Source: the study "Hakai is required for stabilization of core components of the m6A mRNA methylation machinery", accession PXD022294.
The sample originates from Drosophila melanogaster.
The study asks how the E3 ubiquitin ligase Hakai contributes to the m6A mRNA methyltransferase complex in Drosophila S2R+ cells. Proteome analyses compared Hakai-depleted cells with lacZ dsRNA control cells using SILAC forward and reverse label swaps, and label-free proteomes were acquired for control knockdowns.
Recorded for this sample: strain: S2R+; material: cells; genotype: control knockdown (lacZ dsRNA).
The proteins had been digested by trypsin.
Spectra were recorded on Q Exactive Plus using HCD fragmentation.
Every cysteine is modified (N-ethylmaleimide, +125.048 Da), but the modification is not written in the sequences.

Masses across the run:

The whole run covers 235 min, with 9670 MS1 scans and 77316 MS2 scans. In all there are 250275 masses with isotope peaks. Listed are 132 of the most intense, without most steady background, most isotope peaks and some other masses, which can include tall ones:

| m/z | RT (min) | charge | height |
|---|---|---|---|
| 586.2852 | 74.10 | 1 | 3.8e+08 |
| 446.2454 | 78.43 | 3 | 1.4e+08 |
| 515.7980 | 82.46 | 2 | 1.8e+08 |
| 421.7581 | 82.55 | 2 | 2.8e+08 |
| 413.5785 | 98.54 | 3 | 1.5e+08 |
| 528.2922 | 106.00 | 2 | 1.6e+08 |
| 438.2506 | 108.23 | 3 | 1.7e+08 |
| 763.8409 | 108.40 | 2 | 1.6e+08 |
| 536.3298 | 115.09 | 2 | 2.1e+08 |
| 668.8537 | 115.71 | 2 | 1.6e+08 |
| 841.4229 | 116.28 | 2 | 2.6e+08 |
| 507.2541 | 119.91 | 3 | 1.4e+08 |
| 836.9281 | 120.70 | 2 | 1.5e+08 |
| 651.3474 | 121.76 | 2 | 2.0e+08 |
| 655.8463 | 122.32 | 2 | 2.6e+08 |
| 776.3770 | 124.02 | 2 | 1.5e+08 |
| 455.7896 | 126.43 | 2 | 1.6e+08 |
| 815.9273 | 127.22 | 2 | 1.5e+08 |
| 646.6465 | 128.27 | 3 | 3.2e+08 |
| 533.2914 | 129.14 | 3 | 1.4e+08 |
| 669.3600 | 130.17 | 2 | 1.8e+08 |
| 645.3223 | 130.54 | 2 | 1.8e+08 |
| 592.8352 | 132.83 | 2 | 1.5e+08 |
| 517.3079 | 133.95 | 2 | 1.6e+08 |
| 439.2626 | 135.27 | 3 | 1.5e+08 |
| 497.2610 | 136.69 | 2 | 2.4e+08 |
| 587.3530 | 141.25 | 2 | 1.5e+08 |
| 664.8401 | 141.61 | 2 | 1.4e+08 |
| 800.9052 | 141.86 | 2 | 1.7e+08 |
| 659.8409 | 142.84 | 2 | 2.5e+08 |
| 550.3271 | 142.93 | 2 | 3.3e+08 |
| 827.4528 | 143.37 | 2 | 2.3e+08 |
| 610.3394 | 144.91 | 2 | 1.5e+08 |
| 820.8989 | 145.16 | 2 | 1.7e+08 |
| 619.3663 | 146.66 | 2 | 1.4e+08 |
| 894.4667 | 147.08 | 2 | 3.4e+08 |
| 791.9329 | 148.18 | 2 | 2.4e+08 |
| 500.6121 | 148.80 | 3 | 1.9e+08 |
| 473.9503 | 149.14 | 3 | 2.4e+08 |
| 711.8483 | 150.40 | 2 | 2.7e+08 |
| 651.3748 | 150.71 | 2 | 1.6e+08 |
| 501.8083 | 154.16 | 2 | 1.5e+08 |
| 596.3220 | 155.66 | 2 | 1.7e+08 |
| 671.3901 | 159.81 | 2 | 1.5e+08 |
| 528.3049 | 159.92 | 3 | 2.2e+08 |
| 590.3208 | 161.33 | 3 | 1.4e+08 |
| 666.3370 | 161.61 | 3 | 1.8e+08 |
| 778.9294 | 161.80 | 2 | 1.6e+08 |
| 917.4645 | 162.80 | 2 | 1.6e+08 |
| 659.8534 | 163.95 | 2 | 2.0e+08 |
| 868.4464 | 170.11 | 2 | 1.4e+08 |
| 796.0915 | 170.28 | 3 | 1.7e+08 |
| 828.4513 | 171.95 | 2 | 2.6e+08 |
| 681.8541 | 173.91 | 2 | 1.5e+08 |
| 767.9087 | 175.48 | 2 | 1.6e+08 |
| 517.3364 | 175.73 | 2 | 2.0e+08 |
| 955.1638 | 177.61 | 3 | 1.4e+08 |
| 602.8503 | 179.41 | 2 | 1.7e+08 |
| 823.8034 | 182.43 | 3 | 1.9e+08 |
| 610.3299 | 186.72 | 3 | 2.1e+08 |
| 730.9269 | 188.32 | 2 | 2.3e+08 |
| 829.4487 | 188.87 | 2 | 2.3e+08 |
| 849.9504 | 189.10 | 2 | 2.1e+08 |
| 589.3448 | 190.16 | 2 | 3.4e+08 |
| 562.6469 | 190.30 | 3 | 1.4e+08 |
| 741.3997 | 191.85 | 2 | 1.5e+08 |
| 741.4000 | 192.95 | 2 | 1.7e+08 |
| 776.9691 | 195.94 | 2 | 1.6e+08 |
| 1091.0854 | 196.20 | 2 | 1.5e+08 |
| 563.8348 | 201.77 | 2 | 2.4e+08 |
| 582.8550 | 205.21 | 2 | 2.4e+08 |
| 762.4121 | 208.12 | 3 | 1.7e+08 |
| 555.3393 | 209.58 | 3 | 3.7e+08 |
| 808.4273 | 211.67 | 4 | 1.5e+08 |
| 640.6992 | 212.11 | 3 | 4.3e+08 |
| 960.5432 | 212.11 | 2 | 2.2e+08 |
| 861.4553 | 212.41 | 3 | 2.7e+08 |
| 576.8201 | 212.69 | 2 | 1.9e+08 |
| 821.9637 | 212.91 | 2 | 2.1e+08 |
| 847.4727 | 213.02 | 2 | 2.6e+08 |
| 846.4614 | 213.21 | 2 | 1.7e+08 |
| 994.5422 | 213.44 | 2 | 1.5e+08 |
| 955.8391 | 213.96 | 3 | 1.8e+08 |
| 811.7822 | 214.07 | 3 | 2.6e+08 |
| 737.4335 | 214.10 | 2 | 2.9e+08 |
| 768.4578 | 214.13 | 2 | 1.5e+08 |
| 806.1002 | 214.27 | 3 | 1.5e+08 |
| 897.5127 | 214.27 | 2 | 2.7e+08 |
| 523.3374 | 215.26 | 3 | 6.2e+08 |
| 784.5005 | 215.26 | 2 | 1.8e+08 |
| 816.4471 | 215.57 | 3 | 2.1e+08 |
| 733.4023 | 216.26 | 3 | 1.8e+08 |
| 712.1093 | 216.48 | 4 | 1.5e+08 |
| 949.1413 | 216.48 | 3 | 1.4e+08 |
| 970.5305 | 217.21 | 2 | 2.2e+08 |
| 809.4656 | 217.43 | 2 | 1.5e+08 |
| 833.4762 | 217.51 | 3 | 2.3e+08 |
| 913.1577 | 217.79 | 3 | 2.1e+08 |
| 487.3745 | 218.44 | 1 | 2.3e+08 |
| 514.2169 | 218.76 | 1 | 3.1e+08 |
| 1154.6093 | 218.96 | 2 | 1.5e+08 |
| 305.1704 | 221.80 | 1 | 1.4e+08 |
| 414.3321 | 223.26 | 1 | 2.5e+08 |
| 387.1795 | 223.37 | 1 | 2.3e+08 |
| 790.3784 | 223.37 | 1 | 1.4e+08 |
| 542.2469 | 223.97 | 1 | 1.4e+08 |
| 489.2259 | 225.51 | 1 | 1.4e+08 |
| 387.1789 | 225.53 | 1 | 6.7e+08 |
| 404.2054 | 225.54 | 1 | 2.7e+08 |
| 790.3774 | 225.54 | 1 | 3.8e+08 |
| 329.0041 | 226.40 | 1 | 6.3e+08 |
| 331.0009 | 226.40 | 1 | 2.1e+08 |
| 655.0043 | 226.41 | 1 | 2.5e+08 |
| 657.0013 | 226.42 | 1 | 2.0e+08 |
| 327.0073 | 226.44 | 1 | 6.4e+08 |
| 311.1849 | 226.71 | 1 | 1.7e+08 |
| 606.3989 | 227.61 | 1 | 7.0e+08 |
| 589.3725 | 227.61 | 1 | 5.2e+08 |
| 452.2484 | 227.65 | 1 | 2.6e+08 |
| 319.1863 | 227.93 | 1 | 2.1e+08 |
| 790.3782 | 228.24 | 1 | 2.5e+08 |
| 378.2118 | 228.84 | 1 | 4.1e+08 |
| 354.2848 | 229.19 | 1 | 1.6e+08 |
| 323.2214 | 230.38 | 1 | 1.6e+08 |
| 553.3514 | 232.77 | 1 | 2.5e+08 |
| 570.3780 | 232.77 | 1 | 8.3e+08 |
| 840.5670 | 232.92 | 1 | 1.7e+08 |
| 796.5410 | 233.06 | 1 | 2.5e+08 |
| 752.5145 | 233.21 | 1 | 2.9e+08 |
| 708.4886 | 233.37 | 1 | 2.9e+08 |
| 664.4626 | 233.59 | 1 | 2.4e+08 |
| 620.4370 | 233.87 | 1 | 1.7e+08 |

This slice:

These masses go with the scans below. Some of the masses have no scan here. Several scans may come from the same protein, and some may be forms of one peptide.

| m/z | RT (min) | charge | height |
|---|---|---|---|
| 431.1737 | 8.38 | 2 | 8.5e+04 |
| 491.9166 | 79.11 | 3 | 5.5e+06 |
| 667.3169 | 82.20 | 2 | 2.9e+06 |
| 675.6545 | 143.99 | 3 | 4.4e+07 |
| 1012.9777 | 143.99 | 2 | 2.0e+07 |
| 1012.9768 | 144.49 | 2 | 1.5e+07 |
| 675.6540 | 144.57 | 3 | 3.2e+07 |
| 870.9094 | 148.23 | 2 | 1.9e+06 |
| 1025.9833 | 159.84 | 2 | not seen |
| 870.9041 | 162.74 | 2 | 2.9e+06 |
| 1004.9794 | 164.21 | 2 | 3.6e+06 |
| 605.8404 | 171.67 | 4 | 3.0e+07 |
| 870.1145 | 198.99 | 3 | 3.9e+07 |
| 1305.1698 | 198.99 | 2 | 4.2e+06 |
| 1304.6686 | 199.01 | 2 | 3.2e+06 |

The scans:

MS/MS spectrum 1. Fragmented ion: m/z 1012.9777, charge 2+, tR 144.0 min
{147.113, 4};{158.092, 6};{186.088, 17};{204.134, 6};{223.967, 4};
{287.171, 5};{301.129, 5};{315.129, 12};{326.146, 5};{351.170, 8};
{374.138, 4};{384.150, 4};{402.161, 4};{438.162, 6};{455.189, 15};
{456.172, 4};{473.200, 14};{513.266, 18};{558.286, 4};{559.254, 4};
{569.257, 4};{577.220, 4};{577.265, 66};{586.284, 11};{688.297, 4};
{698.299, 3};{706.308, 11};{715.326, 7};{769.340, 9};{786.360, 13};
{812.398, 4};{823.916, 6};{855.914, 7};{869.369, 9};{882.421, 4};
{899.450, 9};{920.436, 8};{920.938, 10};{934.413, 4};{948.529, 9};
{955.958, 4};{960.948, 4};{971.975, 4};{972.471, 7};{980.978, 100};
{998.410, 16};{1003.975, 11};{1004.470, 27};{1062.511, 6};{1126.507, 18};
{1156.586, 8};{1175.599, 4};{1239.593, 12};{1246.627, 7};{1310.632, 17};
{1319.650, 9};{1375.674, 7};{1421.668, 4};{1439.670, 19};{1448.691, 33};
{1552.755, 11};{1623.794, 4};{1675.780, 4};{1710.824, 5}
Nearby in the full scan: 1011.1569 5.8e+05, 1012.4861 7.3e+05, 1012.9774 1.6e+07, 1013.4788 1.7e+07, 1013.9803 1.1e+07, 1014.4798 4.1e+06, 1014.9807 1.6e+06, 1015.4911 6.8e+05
Interpreted peaks: y1 (147.113) | a2 (158.092) | b2 (186.088) | y2 (204.134) | y3-CH4SO (287.171) | b3 (315.129) | y3 (351.170) | int(PEM[Oxidation]) (374.138) | b4-H2O (384.150) | b4 (402.161) | b5-H2O (455.189) | b5-NH3 (456.172) | b5 (473.200) | y5-CH4SO (513.266) | a6 (558.286) | y5-H2O (559.254) | b6-NH3 (569.257) | y5 (577.265) | b6 (586.284) | y6-H2O (688.297) | b7-NH3 (698.299) | y6 (706.308) | b7 (715.326) | b8-NH3 (769.340) | b8 (786.360) | y14++ (812.398) | y15-CH4SO++ (823.916) | y15++ (855.914) | y7 (869.369) | b9-NH3 (882.421) | b9 (899.450) | y16++ (920.436) | y16++ iso1 (920.938) | y8-CH4SO (934.413) | y17++ (955.958) | prec-CH4SO++ (980.978) | y8 (998.410) | prec-H2O++ (1003.975) | prec-NH3++ (1004.470) | y9-CH4SO (1062.511) | y9 (1126.507) | b11 (1156.586) | y10-CH4SO (1175.599) | y10 (1239.593) | y11-CH4SO (1246.627) | y11 (1310.632) | b12 (1319.650) | y12-CH4SO (1375.674) | y12-H2O (1421.668) | y12 (1439.670) | b13 (1448.691) | y13 (1552.755) | y14 (1623.794) | y15 (1710.824)
First choice: NAESAIEALKEYEPEM[Oxidation]GK
Certainty: 0.99
Source protein: Calcium-transporting ATPase sarcoplasmic/endoplasmic reticulum type (SERCA, P22700)

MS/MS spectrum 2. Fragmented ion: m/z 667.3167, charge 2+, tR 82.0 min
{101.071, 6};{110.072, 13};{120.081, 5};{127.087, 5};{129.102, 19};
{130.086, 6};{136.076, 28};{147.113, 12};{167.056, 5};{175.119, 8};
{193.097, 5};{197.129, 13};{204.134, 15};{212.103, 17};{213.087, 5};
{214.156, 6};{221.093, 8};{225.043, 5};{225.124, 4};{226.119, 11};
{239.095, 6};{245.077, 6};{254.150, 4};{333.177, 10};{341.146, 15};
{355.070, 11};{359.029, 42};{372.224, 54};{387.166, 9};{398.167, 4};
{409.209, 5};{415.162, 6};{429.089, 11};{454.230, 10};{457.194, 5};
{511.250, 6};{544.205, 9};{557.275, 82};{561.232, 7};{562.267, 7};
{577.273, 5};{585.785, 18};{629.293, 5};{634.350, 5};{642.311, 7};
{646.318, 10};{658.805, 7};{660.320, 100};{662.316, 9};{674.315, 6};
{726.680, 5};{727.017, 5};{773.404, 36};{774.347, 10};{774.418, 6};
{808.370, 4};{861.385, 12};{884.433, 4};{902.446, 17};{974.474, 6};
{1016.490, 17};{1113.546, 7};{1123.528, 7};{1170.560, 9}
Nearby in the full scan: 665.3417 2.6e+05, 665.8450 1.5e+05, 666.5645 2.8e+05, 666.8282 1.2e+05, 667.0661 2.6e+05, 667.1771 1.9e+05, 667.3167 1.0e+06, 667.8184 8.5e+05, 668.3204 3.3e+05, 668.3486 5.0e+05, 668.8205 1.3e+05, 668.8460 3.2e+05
Interpreted peaks: y1-H2O (129.102) | y1-NH3 (130.086) | immonium Y (136.076) | y1 (147.113) | a2 (193.097) | y2 (204.134) | int(PN) (212.103) | b2 (221.093) | y3 (333.177) | int(PNE) (341.146) | int(GPNE) (398.167) | b4-NH3 (415.162) | int(PNEL) (454.230) | int(PTEE) (457.194) | b5-NH3 (544.205) | y10++ (557.275) | b5 (561.232) | y11-NH3++ (577.273) | y11++ (585.785) | y6-H2O (642.311) | a6 (646.318) | prec-NH3++ (658.805) | y6 (660.320) | b6 (674.315) | y7 (773.404) | y8-H2O (884.433) | y8 (902.446) | y9 (1016.490) | y10 (1113.546) | y11 (1170.560)
First choice: YGPNELPTEEGK
Certainty: 0.99
Source protein: Calcium-transporting ATPase sarcoplasmic/endoplasmic reticulum type (SERCA, P22700)

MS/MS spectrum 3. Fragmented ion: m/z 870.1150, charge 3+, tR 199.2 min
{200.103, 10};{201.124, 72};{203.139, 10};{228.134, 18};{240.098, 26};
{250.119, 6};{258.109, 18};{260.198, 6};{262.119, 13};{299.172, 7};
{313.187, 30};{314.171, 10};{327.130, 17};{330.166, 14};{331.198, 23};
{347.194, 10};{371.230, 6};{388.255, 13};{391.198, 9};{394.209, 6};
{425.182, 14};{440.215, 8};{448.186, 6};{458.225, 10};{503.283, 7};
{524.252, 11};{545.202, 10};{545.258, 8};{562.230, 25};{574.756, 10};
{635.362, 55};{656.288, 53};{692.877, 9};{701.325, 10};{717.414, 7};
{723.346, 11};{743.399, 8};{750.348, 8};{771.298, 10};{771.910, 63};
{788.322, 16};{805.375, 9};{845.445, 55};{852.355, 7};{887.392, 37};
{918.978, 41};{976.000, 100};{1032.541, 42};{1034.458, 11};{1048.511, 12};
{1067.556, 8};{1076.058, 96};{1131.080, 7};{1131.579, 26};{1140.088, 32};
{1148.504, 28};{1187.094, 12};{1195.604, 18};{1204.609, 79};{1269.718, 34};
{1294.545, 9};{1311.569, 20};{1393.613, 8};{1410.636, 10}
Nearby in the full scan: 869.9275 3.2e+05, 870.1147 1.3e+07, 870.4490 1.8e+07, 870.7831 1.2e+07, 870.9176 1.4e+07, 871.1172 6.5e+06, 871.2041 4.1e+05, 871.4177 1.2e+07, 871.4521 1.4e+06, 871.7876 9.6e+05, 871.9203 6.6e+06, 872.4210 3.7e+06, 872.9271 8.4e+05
Interpreted peaks: b2 (201.124) | int(LN) (228.134) | int(EQ-H2O) (240.098) | int(EQ) (258.109) | y2 (260.198) | int(NF) (262.119) | b3 (330.166) | y3-NH3 (371.230) | y3 (388.255) | b4-H2O (440.215) | b4 (458.225) | y4 (503.283) | b5 (545.258) | y11++ (635.362) | y12++ (692.877) | y6 (717.414) | y13++ (743.399) | y14++ (771.910) | y15++ (845.445) | y16++ (918.978) | y17++ (976.000) | y18++ (1032.541) | b9-H2O (1048.511) | y19++ (1076.058) | y20-H2O++ (1131.080) | y20-NH3++ (1131.579) | y20++ (1140.088) | y21-H2O++ (1195.604) | y21++ (1204.609) | y11 (1269.718)
First choice: TVEQSLNFFGTDPERGLTLDQIK
Certainty: 0.99
Source protein: Calcium-transporting ATPase sarcoplasmic/endoplasmic reticulum type (SERCA, P22700)
Another precursor seems to contribute: VSNM[Oxidation]NPEVFNYVQAL, charge 2, m/z 870.92; its peaks: y2 (203.139) | y3 (331.198) | b4 (448.186) | b5 (562.230) | b7 (788.322) | b8 (887.392) | b9 (1034.458) | b10 (1148.504) | b11 (1311.569) | b12 (1410.636)

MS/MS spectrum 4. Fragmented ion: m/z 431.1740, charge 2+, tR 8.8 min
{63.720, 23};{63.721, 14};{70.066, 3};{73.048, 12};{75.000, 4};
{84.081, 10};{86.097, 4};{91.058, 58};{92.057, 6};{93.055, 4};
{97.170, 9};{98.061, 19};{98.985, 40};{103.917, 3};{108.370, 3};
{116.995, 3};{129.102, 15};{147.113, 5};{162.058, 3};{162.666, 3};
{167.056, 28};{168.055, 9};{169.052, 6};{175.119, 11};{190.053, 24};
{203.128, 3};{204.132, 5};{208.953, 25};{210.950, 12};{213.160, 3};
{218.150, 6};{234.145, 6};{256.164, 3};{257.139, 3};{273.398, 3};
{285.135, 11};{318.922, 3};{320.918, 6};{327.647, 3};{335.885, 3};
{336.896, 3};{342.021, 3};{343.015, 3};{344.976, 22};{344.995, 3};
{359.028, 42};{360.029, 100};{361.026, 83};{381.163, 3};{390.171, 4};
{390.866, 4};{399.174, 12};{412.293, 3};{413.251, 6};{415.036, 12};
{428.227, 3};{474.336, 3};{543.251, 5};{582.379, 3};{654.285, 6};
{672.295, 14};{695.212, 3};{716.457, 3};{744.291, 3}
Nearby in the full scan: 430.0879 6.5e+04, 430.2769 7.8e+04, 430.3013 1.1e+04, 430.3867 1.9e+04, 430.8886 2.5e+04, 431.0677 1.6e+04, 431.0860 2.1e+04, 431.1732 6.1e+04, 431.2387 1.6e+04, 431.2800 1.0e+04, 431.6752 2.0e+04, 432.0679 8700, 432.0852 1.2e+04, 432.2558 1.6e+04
Interpreted peaks: immonium K-NH3 (84.081) | y1-H2O (129.102) | y1 (147.113) | a1 (162.058) | b1 (190.053) | y2 (234.145) | y6-H2O++ (327.647) | prec-CH4SO++ (399.174) | y4 (428.227) | y5 (543.251) | y6-H2O (654.285) | y6 (672.295)
First choice: [Acetyl]-M[Oxidation]EDGHSK
Certainty: 0.90
Source protein: Calcium-transporting ATPase sarcoplasmic/endoplasmic reticulum type (SERCA, P22700)

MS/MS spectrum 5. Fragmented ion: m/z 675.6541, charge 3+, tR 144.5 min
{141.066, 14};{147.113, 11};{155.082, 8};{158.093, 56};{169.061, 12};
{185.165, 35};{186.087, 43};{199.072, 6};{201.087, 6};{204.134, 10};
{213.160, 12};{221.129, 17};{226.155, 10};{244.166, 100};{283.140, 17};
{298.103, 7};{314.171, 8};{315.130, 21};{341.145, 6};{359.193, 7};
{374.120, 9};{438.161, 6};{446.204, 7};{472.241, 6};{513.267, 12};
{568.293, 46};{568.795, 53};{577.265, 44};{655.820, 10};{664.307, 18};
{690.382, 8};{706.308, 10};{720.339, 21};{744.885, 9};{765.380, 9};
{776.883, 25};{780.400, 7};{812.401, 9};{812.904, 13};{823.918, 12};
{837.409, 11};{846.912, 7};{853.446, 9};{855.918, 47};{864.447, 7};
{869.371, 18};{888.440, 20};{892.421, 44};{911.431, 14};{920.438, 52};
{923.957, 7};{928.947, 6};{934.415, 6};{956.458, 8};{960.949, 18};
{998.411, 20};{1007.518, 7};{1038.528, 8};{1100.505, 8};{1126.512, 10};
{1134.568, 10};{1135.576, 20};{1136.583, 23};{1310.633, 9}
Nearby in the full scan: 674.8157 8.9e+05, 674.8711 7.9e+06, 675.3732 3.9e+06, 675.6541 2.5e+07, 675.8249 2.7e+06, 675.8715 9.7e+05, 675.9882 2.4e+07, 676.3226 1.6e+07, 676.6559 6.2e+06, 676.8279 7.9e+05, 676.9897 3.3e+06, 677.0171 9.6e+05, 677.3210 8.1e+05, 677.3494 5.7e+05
Same neutral mass as scan 1, at another charge and at about the same time. Shared peaks include scan 1's y6, y7, y8, y9, y11, y14++, y15++ and y16++.
Interpreted peaks: y1 (147.113) | a2 (158.093) | b2-NH3 (169.061) | b2 (186.087) | int(AE) (201.087) | y2 (204.134) | b3-NH3 (298.103) | int(AIE) (314.171) | b3 (315.130) | y5-CH4SO (513.267) | y5 (577.265) | y11++ (655.820) | y6 (706.308) | y12++ (720.339) | y13-CH4SO++ (744.885) | y13++ (776.883) | y14-CH4SO++ (780.400) | y14++ (812.401) | y14++ iso1 (812.904) | y15-CH4SO++ (823.918) | y15-H2O++ (846.912) | y15++ (855.918) | y7 (869.371) | y16-CH4SO++ (888.440) | y16++ (920.438) | y8-CH4SO (934.415) | y8 (998.411) | y9 (1126.512) | y11 (1310.633)
First choice: NAESAIEALKEYEPEM[Oxidation]GK
Certainty: 0.99
Source protein: Calcium-transporting ATPase sarcoplasmic/endoplasmic reticulum type (SERCA, P22700)
Another precursor seems to contribute: IVPGQYFAIDPK, charge 2, m/z 674.37; its peaks: b2 (213.160) | y2 (244.166) | y3 (359.193) | y6 (690.382) | y7 (853.446) | y9 (1038.528) | y10 (1135.576)

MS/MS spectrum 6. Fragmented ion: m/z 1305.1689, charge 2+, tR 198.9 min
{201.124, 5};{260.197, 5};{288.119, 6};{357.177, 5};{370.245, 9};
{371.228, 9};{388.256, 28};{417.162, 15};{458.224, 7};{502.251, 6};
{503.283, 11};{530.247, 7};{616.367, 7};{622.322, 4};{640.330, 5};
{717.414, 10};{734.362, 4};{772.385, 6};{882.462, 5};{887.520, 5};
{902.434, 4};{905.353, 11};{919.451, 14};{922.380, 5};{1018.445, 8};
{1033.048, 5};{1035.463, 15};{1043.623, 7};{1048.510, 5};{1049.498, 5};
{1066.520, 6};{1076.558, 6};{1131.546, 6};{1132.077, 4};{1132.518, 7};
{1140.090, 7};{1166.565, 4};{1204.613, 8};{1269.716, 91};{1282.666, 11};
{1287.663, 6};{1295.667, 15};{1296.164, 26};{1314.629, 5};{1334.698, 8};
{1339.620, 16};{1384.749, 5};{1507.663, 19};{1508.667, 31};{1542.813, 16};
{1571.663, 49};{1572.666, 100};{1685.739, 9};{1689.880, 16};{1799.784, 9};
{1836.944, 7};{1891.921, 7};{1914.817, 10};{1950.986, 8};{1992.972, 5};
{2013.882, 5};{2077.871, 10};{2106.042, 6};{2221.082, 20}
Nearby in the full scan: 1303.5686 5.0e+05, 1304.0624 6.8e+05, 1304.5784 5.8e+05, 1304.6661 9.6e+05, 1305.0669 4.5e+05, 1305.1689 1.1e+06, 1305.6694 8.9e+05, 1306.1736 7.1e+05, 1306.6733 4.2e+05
Interpreted peaks: b2 (201.124) | y2 (260.197) | int(VEQ) (357.177) | y3-H2O (370.245) | y3-NH3 (371.228) | y3 (388.256) | b4 (458.224) | y4 (503.283) | y5 (616.367) | b6-H2O (640.330) | y6 (717.414) | b7 (772.385) | y8 (887.520) | b8-NH3 (902.434) | b8 (919.451) | y9 (1043.623) | b9-H2O (1048.510) | b9-NH3 (1049.498) | b9 (1066.520) | y20++ (1140.090) | b21-NH3++ (1166.565) | y21++ (1204.613) | y11 (1269.716) | prec-H2O++ (1295.667) | prec-NH3++ (1296.164) | b12 (1339.620) | y12 (1384.749) | y14 (1542.813) | y15 (1689.880) | y16 (1836.944) | b17 (1891.921) | y17 (1950.986) | b18 (1992.972) | b19 (2106.042) | b20 (2221.082)
First choice: TVEQSLNFFGTDPERGLTLDQIK with an M+1 precursor
Certainty: 0.99
Source protein: Calcium-transporting ATPase sarcoplasmic/endoplasmic reticulum type (SERCA, P22700)

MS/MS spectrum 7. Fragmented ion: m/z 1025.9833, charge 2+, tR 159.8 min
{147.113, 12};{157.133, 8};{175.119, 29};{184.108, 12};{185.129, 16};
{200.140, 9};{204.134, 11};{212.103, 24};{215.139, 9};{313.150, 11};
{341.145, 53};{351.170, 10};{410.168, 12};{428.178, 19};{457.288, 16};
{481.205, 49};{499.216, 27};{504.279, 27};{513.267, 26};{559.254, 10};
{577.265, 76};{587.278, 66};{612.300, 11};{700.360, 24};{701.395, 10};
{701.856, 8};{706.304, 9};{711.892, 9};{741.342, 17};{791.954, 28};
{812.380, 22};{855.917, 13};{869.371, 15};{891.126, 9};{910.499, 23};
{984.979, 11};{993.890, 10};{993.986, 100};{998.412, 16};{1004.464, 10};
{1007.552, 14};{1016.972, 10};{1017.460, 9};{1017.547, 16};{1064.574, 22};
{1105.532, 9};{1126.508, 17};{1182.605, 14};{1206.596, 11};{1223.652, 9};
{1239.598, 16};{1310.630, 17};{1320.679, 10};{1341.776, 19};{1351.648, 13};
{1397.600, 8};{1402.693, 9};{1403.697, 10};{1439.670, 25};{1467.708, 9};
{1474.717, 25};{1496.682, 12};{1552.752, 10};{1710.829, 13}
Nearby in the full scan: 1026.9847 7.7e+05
Relative to scan 1, the neutral mass is about 26.01 Da heavier. The peaks in common include scan 1's y8, y9, y10, y11, y12, y13, y15 and y15++. Shifted by that mass: that scan's b2 to 212.103, b3 to 341.145, b4 to 428.178, b5 to 499.216, b6 to 612.300.
Interpreted peaks: y1 (147.113) | int(AI-CO) (157.133) | a2 (184.108) | int(AI) (185.129) | y2 (204.134) | b2 (212.103) | a3 (313.150) | b3 (341.145) | y3 (351.170) | b4-H2O (410.168) | b4 (428.178) | b5-H2O (481.205) | b5 (499.216) | y5-CH4SO (513.267) | y5-H2O (559.254) | y5 (577.265) | b6 (612.300) | y6 (706.304) | b7 (741.342) | b8 (812.380) | y15++ (855.917) | y7 (869.371) | prec-CH4SO++ (993.986) | y8 (998.412) | prec-H2O++ (1016.972) | y9 (1126.508) | b11 (1182.605) | y10 (1239.598) | y11 (1310.630) | y12 (1439.670) | b13 (1474.717) | y13 (1552.752) | y15 (1710.829)
First choice: [Delta:H(2)C(2)]-NAESAIEALKEYEPEM[Oxidation]GK
Certainty: 0.90
Source protein: Calcium-transporting ATPase sarcoplasmic/endoplasmic reticulum type (SERCA, P22700)

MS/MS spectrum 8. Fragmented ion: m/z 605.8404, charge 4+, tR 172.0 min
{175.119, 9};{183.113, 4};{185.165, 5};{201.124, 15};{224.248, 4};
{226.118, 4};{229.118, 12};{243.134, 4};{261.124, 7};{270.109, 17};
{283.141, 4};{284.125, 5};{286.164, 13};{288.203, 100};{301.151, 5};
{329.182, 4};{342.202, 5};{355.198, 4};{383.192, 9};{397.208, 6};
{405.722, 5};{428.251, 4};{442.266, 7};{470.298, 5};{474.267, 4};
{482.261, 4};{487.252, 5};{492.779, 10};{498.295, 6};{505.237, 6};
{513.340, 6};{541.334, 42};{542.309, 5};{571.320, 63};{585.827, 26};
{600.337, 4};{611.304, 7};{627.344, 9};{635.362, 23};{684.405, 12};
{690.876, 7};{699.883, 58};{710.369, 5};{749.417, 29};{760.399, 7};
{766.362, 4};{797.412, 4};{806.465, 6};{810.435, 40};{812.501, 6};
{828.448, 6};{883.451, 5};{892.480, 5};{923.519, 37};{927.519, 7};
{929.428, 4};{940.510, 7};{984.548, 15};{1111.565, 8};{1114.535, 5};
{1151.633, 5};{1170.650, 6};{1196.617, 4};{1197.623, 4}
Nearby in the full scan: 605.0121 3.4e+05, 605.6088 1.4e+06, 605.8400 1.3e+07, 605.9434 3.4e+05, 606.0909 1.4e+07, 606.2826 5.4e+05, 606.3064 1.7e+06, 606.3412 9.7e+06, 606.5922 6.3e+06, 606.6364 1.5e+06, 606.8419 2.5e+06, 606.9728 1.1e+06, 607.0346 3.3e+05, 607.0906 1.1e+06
Interpreted peaks: y1 (175.119) | b2-NH3 (183.113) | int(DL-CO) (201.124) | int(DL) (229.118) | int(EI) (243.134) | int(PGD) (270.109) | int(PAD) (284.125) | y5++ (286.164) | y2 (288.203) | int(GDK) (301.151) | b3 (329.182) | int(EIV) (342.202) | int(PGDL) (383.192) | b8-NH3++ (397.208) | b8++ (405.722) | b4 (442.266) | int(KEIV) (470.298) | y4 (474.267) | int(PGDLV) (482.261) | y9++ (492.779) | a5 (513.340) | b5 (541.334) | y10++ (542.309) | y5 (571.320) | y11++ (585.827) | int(PGDLVE) (611.304) | y18+++ (627.344) | y12++ (635.362) | y6 (684.405) | y13-H2O++ (690.876) | y13++ (699.883) | y14++ (749.417) | b8 (810.435) | y7 (812.501) | b9 (923.519) | y8 (927.519) | y18++ (940.510) | y9 (984.548) | b11 (1151.633) | y11 (1170.650)
First choice: AKEIVPGDLVEVSVGDKIPADIR
Certainty: 0.99
Source protein: Calcium-transporting ATPase sarcoplasmic/endoplasmic reticulum type (SERCA, P22700)

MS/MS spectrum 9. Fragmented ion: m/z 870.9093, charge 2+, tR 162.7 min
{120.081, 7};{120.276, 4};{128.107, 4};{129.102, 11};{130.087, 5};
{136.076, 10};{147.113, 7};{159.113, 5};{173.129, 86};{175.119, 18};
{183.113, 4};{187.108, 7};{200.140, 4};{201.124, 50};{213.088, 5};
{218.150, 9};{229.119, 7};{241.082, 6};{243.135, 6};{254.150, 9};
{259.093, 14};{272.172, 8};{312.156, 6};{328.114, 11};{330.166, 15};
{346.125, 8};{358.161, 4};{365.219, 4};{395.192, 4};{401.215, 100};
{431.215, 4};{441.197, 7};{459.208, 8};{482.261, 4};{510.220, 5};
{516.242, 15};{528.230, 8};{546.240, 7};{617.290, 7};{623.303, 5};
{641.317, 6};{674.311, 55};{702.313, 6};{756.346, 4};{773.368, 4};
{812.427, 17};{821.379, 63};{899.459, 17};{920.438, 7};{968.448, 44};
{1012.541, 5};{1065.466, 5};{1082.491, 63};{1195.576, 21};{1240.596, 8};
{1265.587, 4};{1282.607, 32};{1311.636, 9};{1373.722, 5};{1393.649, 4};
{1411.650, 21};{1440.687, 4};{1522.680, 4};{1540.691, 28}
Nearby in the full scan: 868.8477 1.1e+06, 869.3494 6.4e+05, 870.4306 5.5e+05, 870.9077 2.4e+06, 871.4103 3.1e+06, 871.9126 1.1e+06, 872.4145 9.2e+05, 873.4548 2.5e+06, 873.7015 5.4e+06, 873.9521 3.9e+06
Interpreted peaks: immonium F (120.081) | a2 (173.129) | y1 (175.119) | b2-H2O (183.113) | b2 (201.124) | int(DP) (213.088) | int(VE) (229.119) | int(EQ[Deamidated]-H2O) (241.082) | int(EQ[Deamidated]) (259.093) | b3-H2O (312.156) | int(EQ[Deamidated]S-H2O) (328.114) | b3 (330.166) | int(EQ[Deamidated]S) (346.125) | int(VEQ[Deamidated]) (358.161) | y3 (401.215) | a4 (431.215) | b4-H2O (441.197) | b4 (459.208) | y4 (516.242) | b5-H2O (528.230) | b5 (546.240) | y5 (617.290) | b6-H2O (641.317) | y6 (674.311) | b7-NH3 (756.346) | b7 (773.368) | y7 (821.379) | b8 (920.438) | y8 (968.448) | y9-NH3 (1065.466) | y9 (1082.491) | y10 (1195.576) | y11-NH3 (1265.587) | y11 (1282.607) | y12-H2O (1393.649) | y12 (1411.650) | y13-H2O (1522.680) | y13 (1540.691)
First choice: TVEQ[Deamidated]SLNFFGTDPER
Certainty: 0.99
Source protein: Calcium-transporting ATPase sarcoplasmic/endoplasmic reticulum type (SERCA, P22700)

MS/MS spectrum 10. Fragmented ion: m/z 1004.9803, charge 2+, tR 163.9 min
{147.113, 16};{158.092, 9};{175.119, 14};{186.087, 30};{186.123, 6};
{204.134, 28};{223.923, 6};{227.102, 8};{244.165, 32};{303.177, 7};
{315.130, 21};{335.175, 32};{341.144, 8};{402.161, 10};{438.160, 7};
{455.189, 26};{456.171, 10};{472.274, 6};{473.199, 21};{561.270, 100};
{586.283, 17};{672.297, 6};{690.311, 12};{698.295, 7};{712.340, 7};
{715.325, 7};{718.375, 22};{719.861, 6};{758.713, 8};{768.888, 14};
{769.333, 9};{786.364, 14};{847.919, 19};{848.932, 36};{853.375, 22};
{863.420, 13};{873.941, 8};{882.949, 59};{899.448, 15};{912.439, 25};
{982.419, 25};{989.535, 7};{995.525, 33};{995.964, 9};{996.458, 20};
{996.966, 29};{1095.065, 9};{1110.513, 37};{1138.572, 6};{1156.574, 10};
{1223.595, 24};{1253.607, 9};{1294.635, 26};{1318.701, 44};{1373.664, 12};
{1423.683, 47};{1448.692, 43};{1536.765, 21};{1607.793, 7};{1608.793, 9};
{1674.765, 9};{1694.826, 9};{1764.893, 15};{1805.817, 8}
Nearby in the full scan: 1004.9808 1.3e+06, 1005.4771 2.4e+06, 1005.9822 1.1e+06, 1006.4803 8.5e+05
Compared with scan 5, the neutral mass is about 15.99 Da lighter. The peaks in common include scan 5's b2, b3, y1 and y2. Shifted by that mass: that scan's y5 to 561.270, y6 to 690.311, y7 to 853.375, y8 to 982.419, y9 to 1110.513.
Interpreted peaks: y1 (147.113) | a2 (158.092) | b2 (186.087) | y2-H2O (186.123) | y2 (204.134) | int(EP) (227.102) | b3 (315.130) | y3 (335.175) | b4 (402.161) | b5-H2O (455.189) | b5-NH3 (456.171) | b5 (473.199) | y5 (561.270) | b6 (586.283) | y6-H2O (672.297) | y6 (690.311) | b7-NH3 (698.295) | y12++ (712.340) | b7 (715.325) | y13++ (768.888) | b8-NH3 (769.333) | b8 (786.364) | y15++ (847.919) | y7 (853.375) | b9 (899.448) | y16++ (912.439) | y8 (982.419) | prec-NH3++ (996.458) | prec-NH3++ iso1 (996.966) | y9 (1110.513) | b11-H2O (1138.572) | b11 (1156.574) | y10 (1223.595) | y11 (1294.635) | y12 (1423.683) | b13 (1448.692) | y13 (1536.765) | y14 (1607.793) | y14 iso1 (1608.793) | y15 (1694.826) | b16 (1805.817)
First choice: NAESAIEALKEYEPEMGK
Certainty: 0.99
Source protein: Calcium-transporting ATPase sarcoplasmic/endoplasmic reticulum type (SERCA, P22700)

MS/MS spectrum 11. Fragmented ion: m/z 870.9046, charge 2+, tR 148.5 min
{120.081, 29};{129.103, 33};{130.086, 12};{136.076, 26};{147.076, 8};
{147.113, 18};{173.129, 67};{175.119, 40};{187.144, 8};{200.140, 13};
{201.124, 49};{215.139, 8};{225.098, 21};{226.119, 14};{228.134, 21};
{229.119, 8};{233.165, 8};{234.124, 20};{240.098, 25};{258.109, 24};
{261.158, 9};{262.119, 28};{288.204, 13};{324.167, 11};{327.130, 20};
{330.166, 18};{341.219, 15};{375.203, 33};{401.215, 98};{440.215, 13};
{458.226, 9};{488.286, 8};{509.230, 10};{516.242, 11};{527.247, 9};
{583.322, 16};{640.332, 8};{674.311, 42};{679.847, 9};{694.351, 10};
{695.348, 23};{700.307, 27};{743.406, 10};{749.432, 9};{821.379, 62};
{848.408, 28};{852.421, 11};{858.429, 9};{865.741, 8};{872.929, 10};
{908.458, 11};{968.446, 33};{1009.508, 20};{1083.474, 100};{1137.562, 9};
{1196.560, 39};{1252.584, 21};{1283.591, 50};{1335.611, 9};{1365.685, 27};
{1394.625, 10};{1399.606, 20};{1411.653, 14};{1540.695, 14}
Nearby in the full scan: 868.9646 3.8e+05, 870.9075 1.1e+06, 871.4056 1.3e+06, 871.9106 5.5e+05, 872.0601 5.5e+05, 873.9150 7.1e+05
The same precursor as scan 9, but 14 min earlier. A modification may sit on another residue here, which would move the fragments between the two sites. Shared peaks include scan 9's y1, y3, y4, y6, y7, y8, y12 and y13.
Interpreted peaks: immonium F (120.081) | a2 (173.129) | y1 (175.119) | b2 (201.124) | int(VE) (229.119) | int(EQ-H2O) (240.098) | int(EQ) (258.109) | b3 (330.166) | y3 (401.215) | b4-H2O (440.215) | b4 (458.226) | y4 (516.242) | b5-H2O (527.247) | b6-H2O (640.332) | y6 (674.311) | y7 (821.379) | y8 (968.446) | y9 (1083.474) | y10 (1196.560) | y11 (1283.591) | y12-NH3 (1394.625) | y12 (1411.653) | y13 (1540.695)
First choice: TVEQSLN[Deamidated]FFGTDPER
Certainty: 0.99
Source protein: Calcium-transporting ATPase sarcoplasmic/endoplasmic reticulum type (SERCA, P22700)

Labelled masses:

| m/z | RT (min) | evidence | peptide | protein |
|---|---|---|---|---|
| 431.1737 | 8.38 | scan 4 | [Acetyl]-M[Oxidation]EDGHSK | SERCA |
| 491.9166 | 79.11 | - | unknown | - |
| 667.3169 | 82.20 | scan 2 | YGPNELPTEEGK | SERCA |
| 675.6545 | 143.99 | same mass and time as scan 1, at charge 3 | NAESAIEALKEYEPEM[Oxidation]GK | SERCA |
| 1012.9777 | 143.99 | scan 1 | NAESAIEALKEYEPEM[Oxidation]GK | SERCA |
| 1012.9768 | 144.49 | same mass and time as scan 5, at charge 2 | NAESAIEALKEYEPEM[Oxidation]GK | SERCA |
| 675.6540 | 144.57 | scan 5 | NAESAIEALKEYEPEM[Oxidation]GK | SERCA |
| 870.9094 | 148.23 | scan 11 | TVEQSLN[Deamidated]FFGTDPER | SERCA |
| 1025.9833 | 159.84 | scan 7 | [Delta:H(2)C(2)]-NAESAIEALKEYEPEM[Oxidation]GK | SERCA |
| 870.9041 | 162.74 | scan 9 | TVEQ[Deamidated]SLNFFGTDPER | SERCA |
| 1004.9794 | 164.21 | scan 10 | NAESAIEALKEYEPEMGK | SERCA |
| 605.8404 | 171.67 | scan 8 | AKEIVPGDLVEVSVGDKIPADIR | SERCA |
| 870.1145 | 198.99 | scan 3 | TVEQSLNFFGTDPERGLTLDQIK | SERCA |
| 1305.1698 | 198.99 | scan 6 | TVEQSLNFFGTDPERGLTLDQIK with an M+1 precursor | SERCA |
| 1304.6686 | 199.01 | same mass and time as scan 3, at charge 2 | TVEQSLNFFGTDPERGLTLDQIK | SERCA |

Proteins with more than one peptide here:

- Scans 1, 2, 3, 4, 5, 6, 7, 8, 9, 10 and 11: 6 peptides of Calcium-transporting ATPase sarcoplasmic/endoplasmic reticulum type (SERCA, P22700). These scans cover residues 1-30, 36-47, 111-128 and 142-164 of its 1020 residues.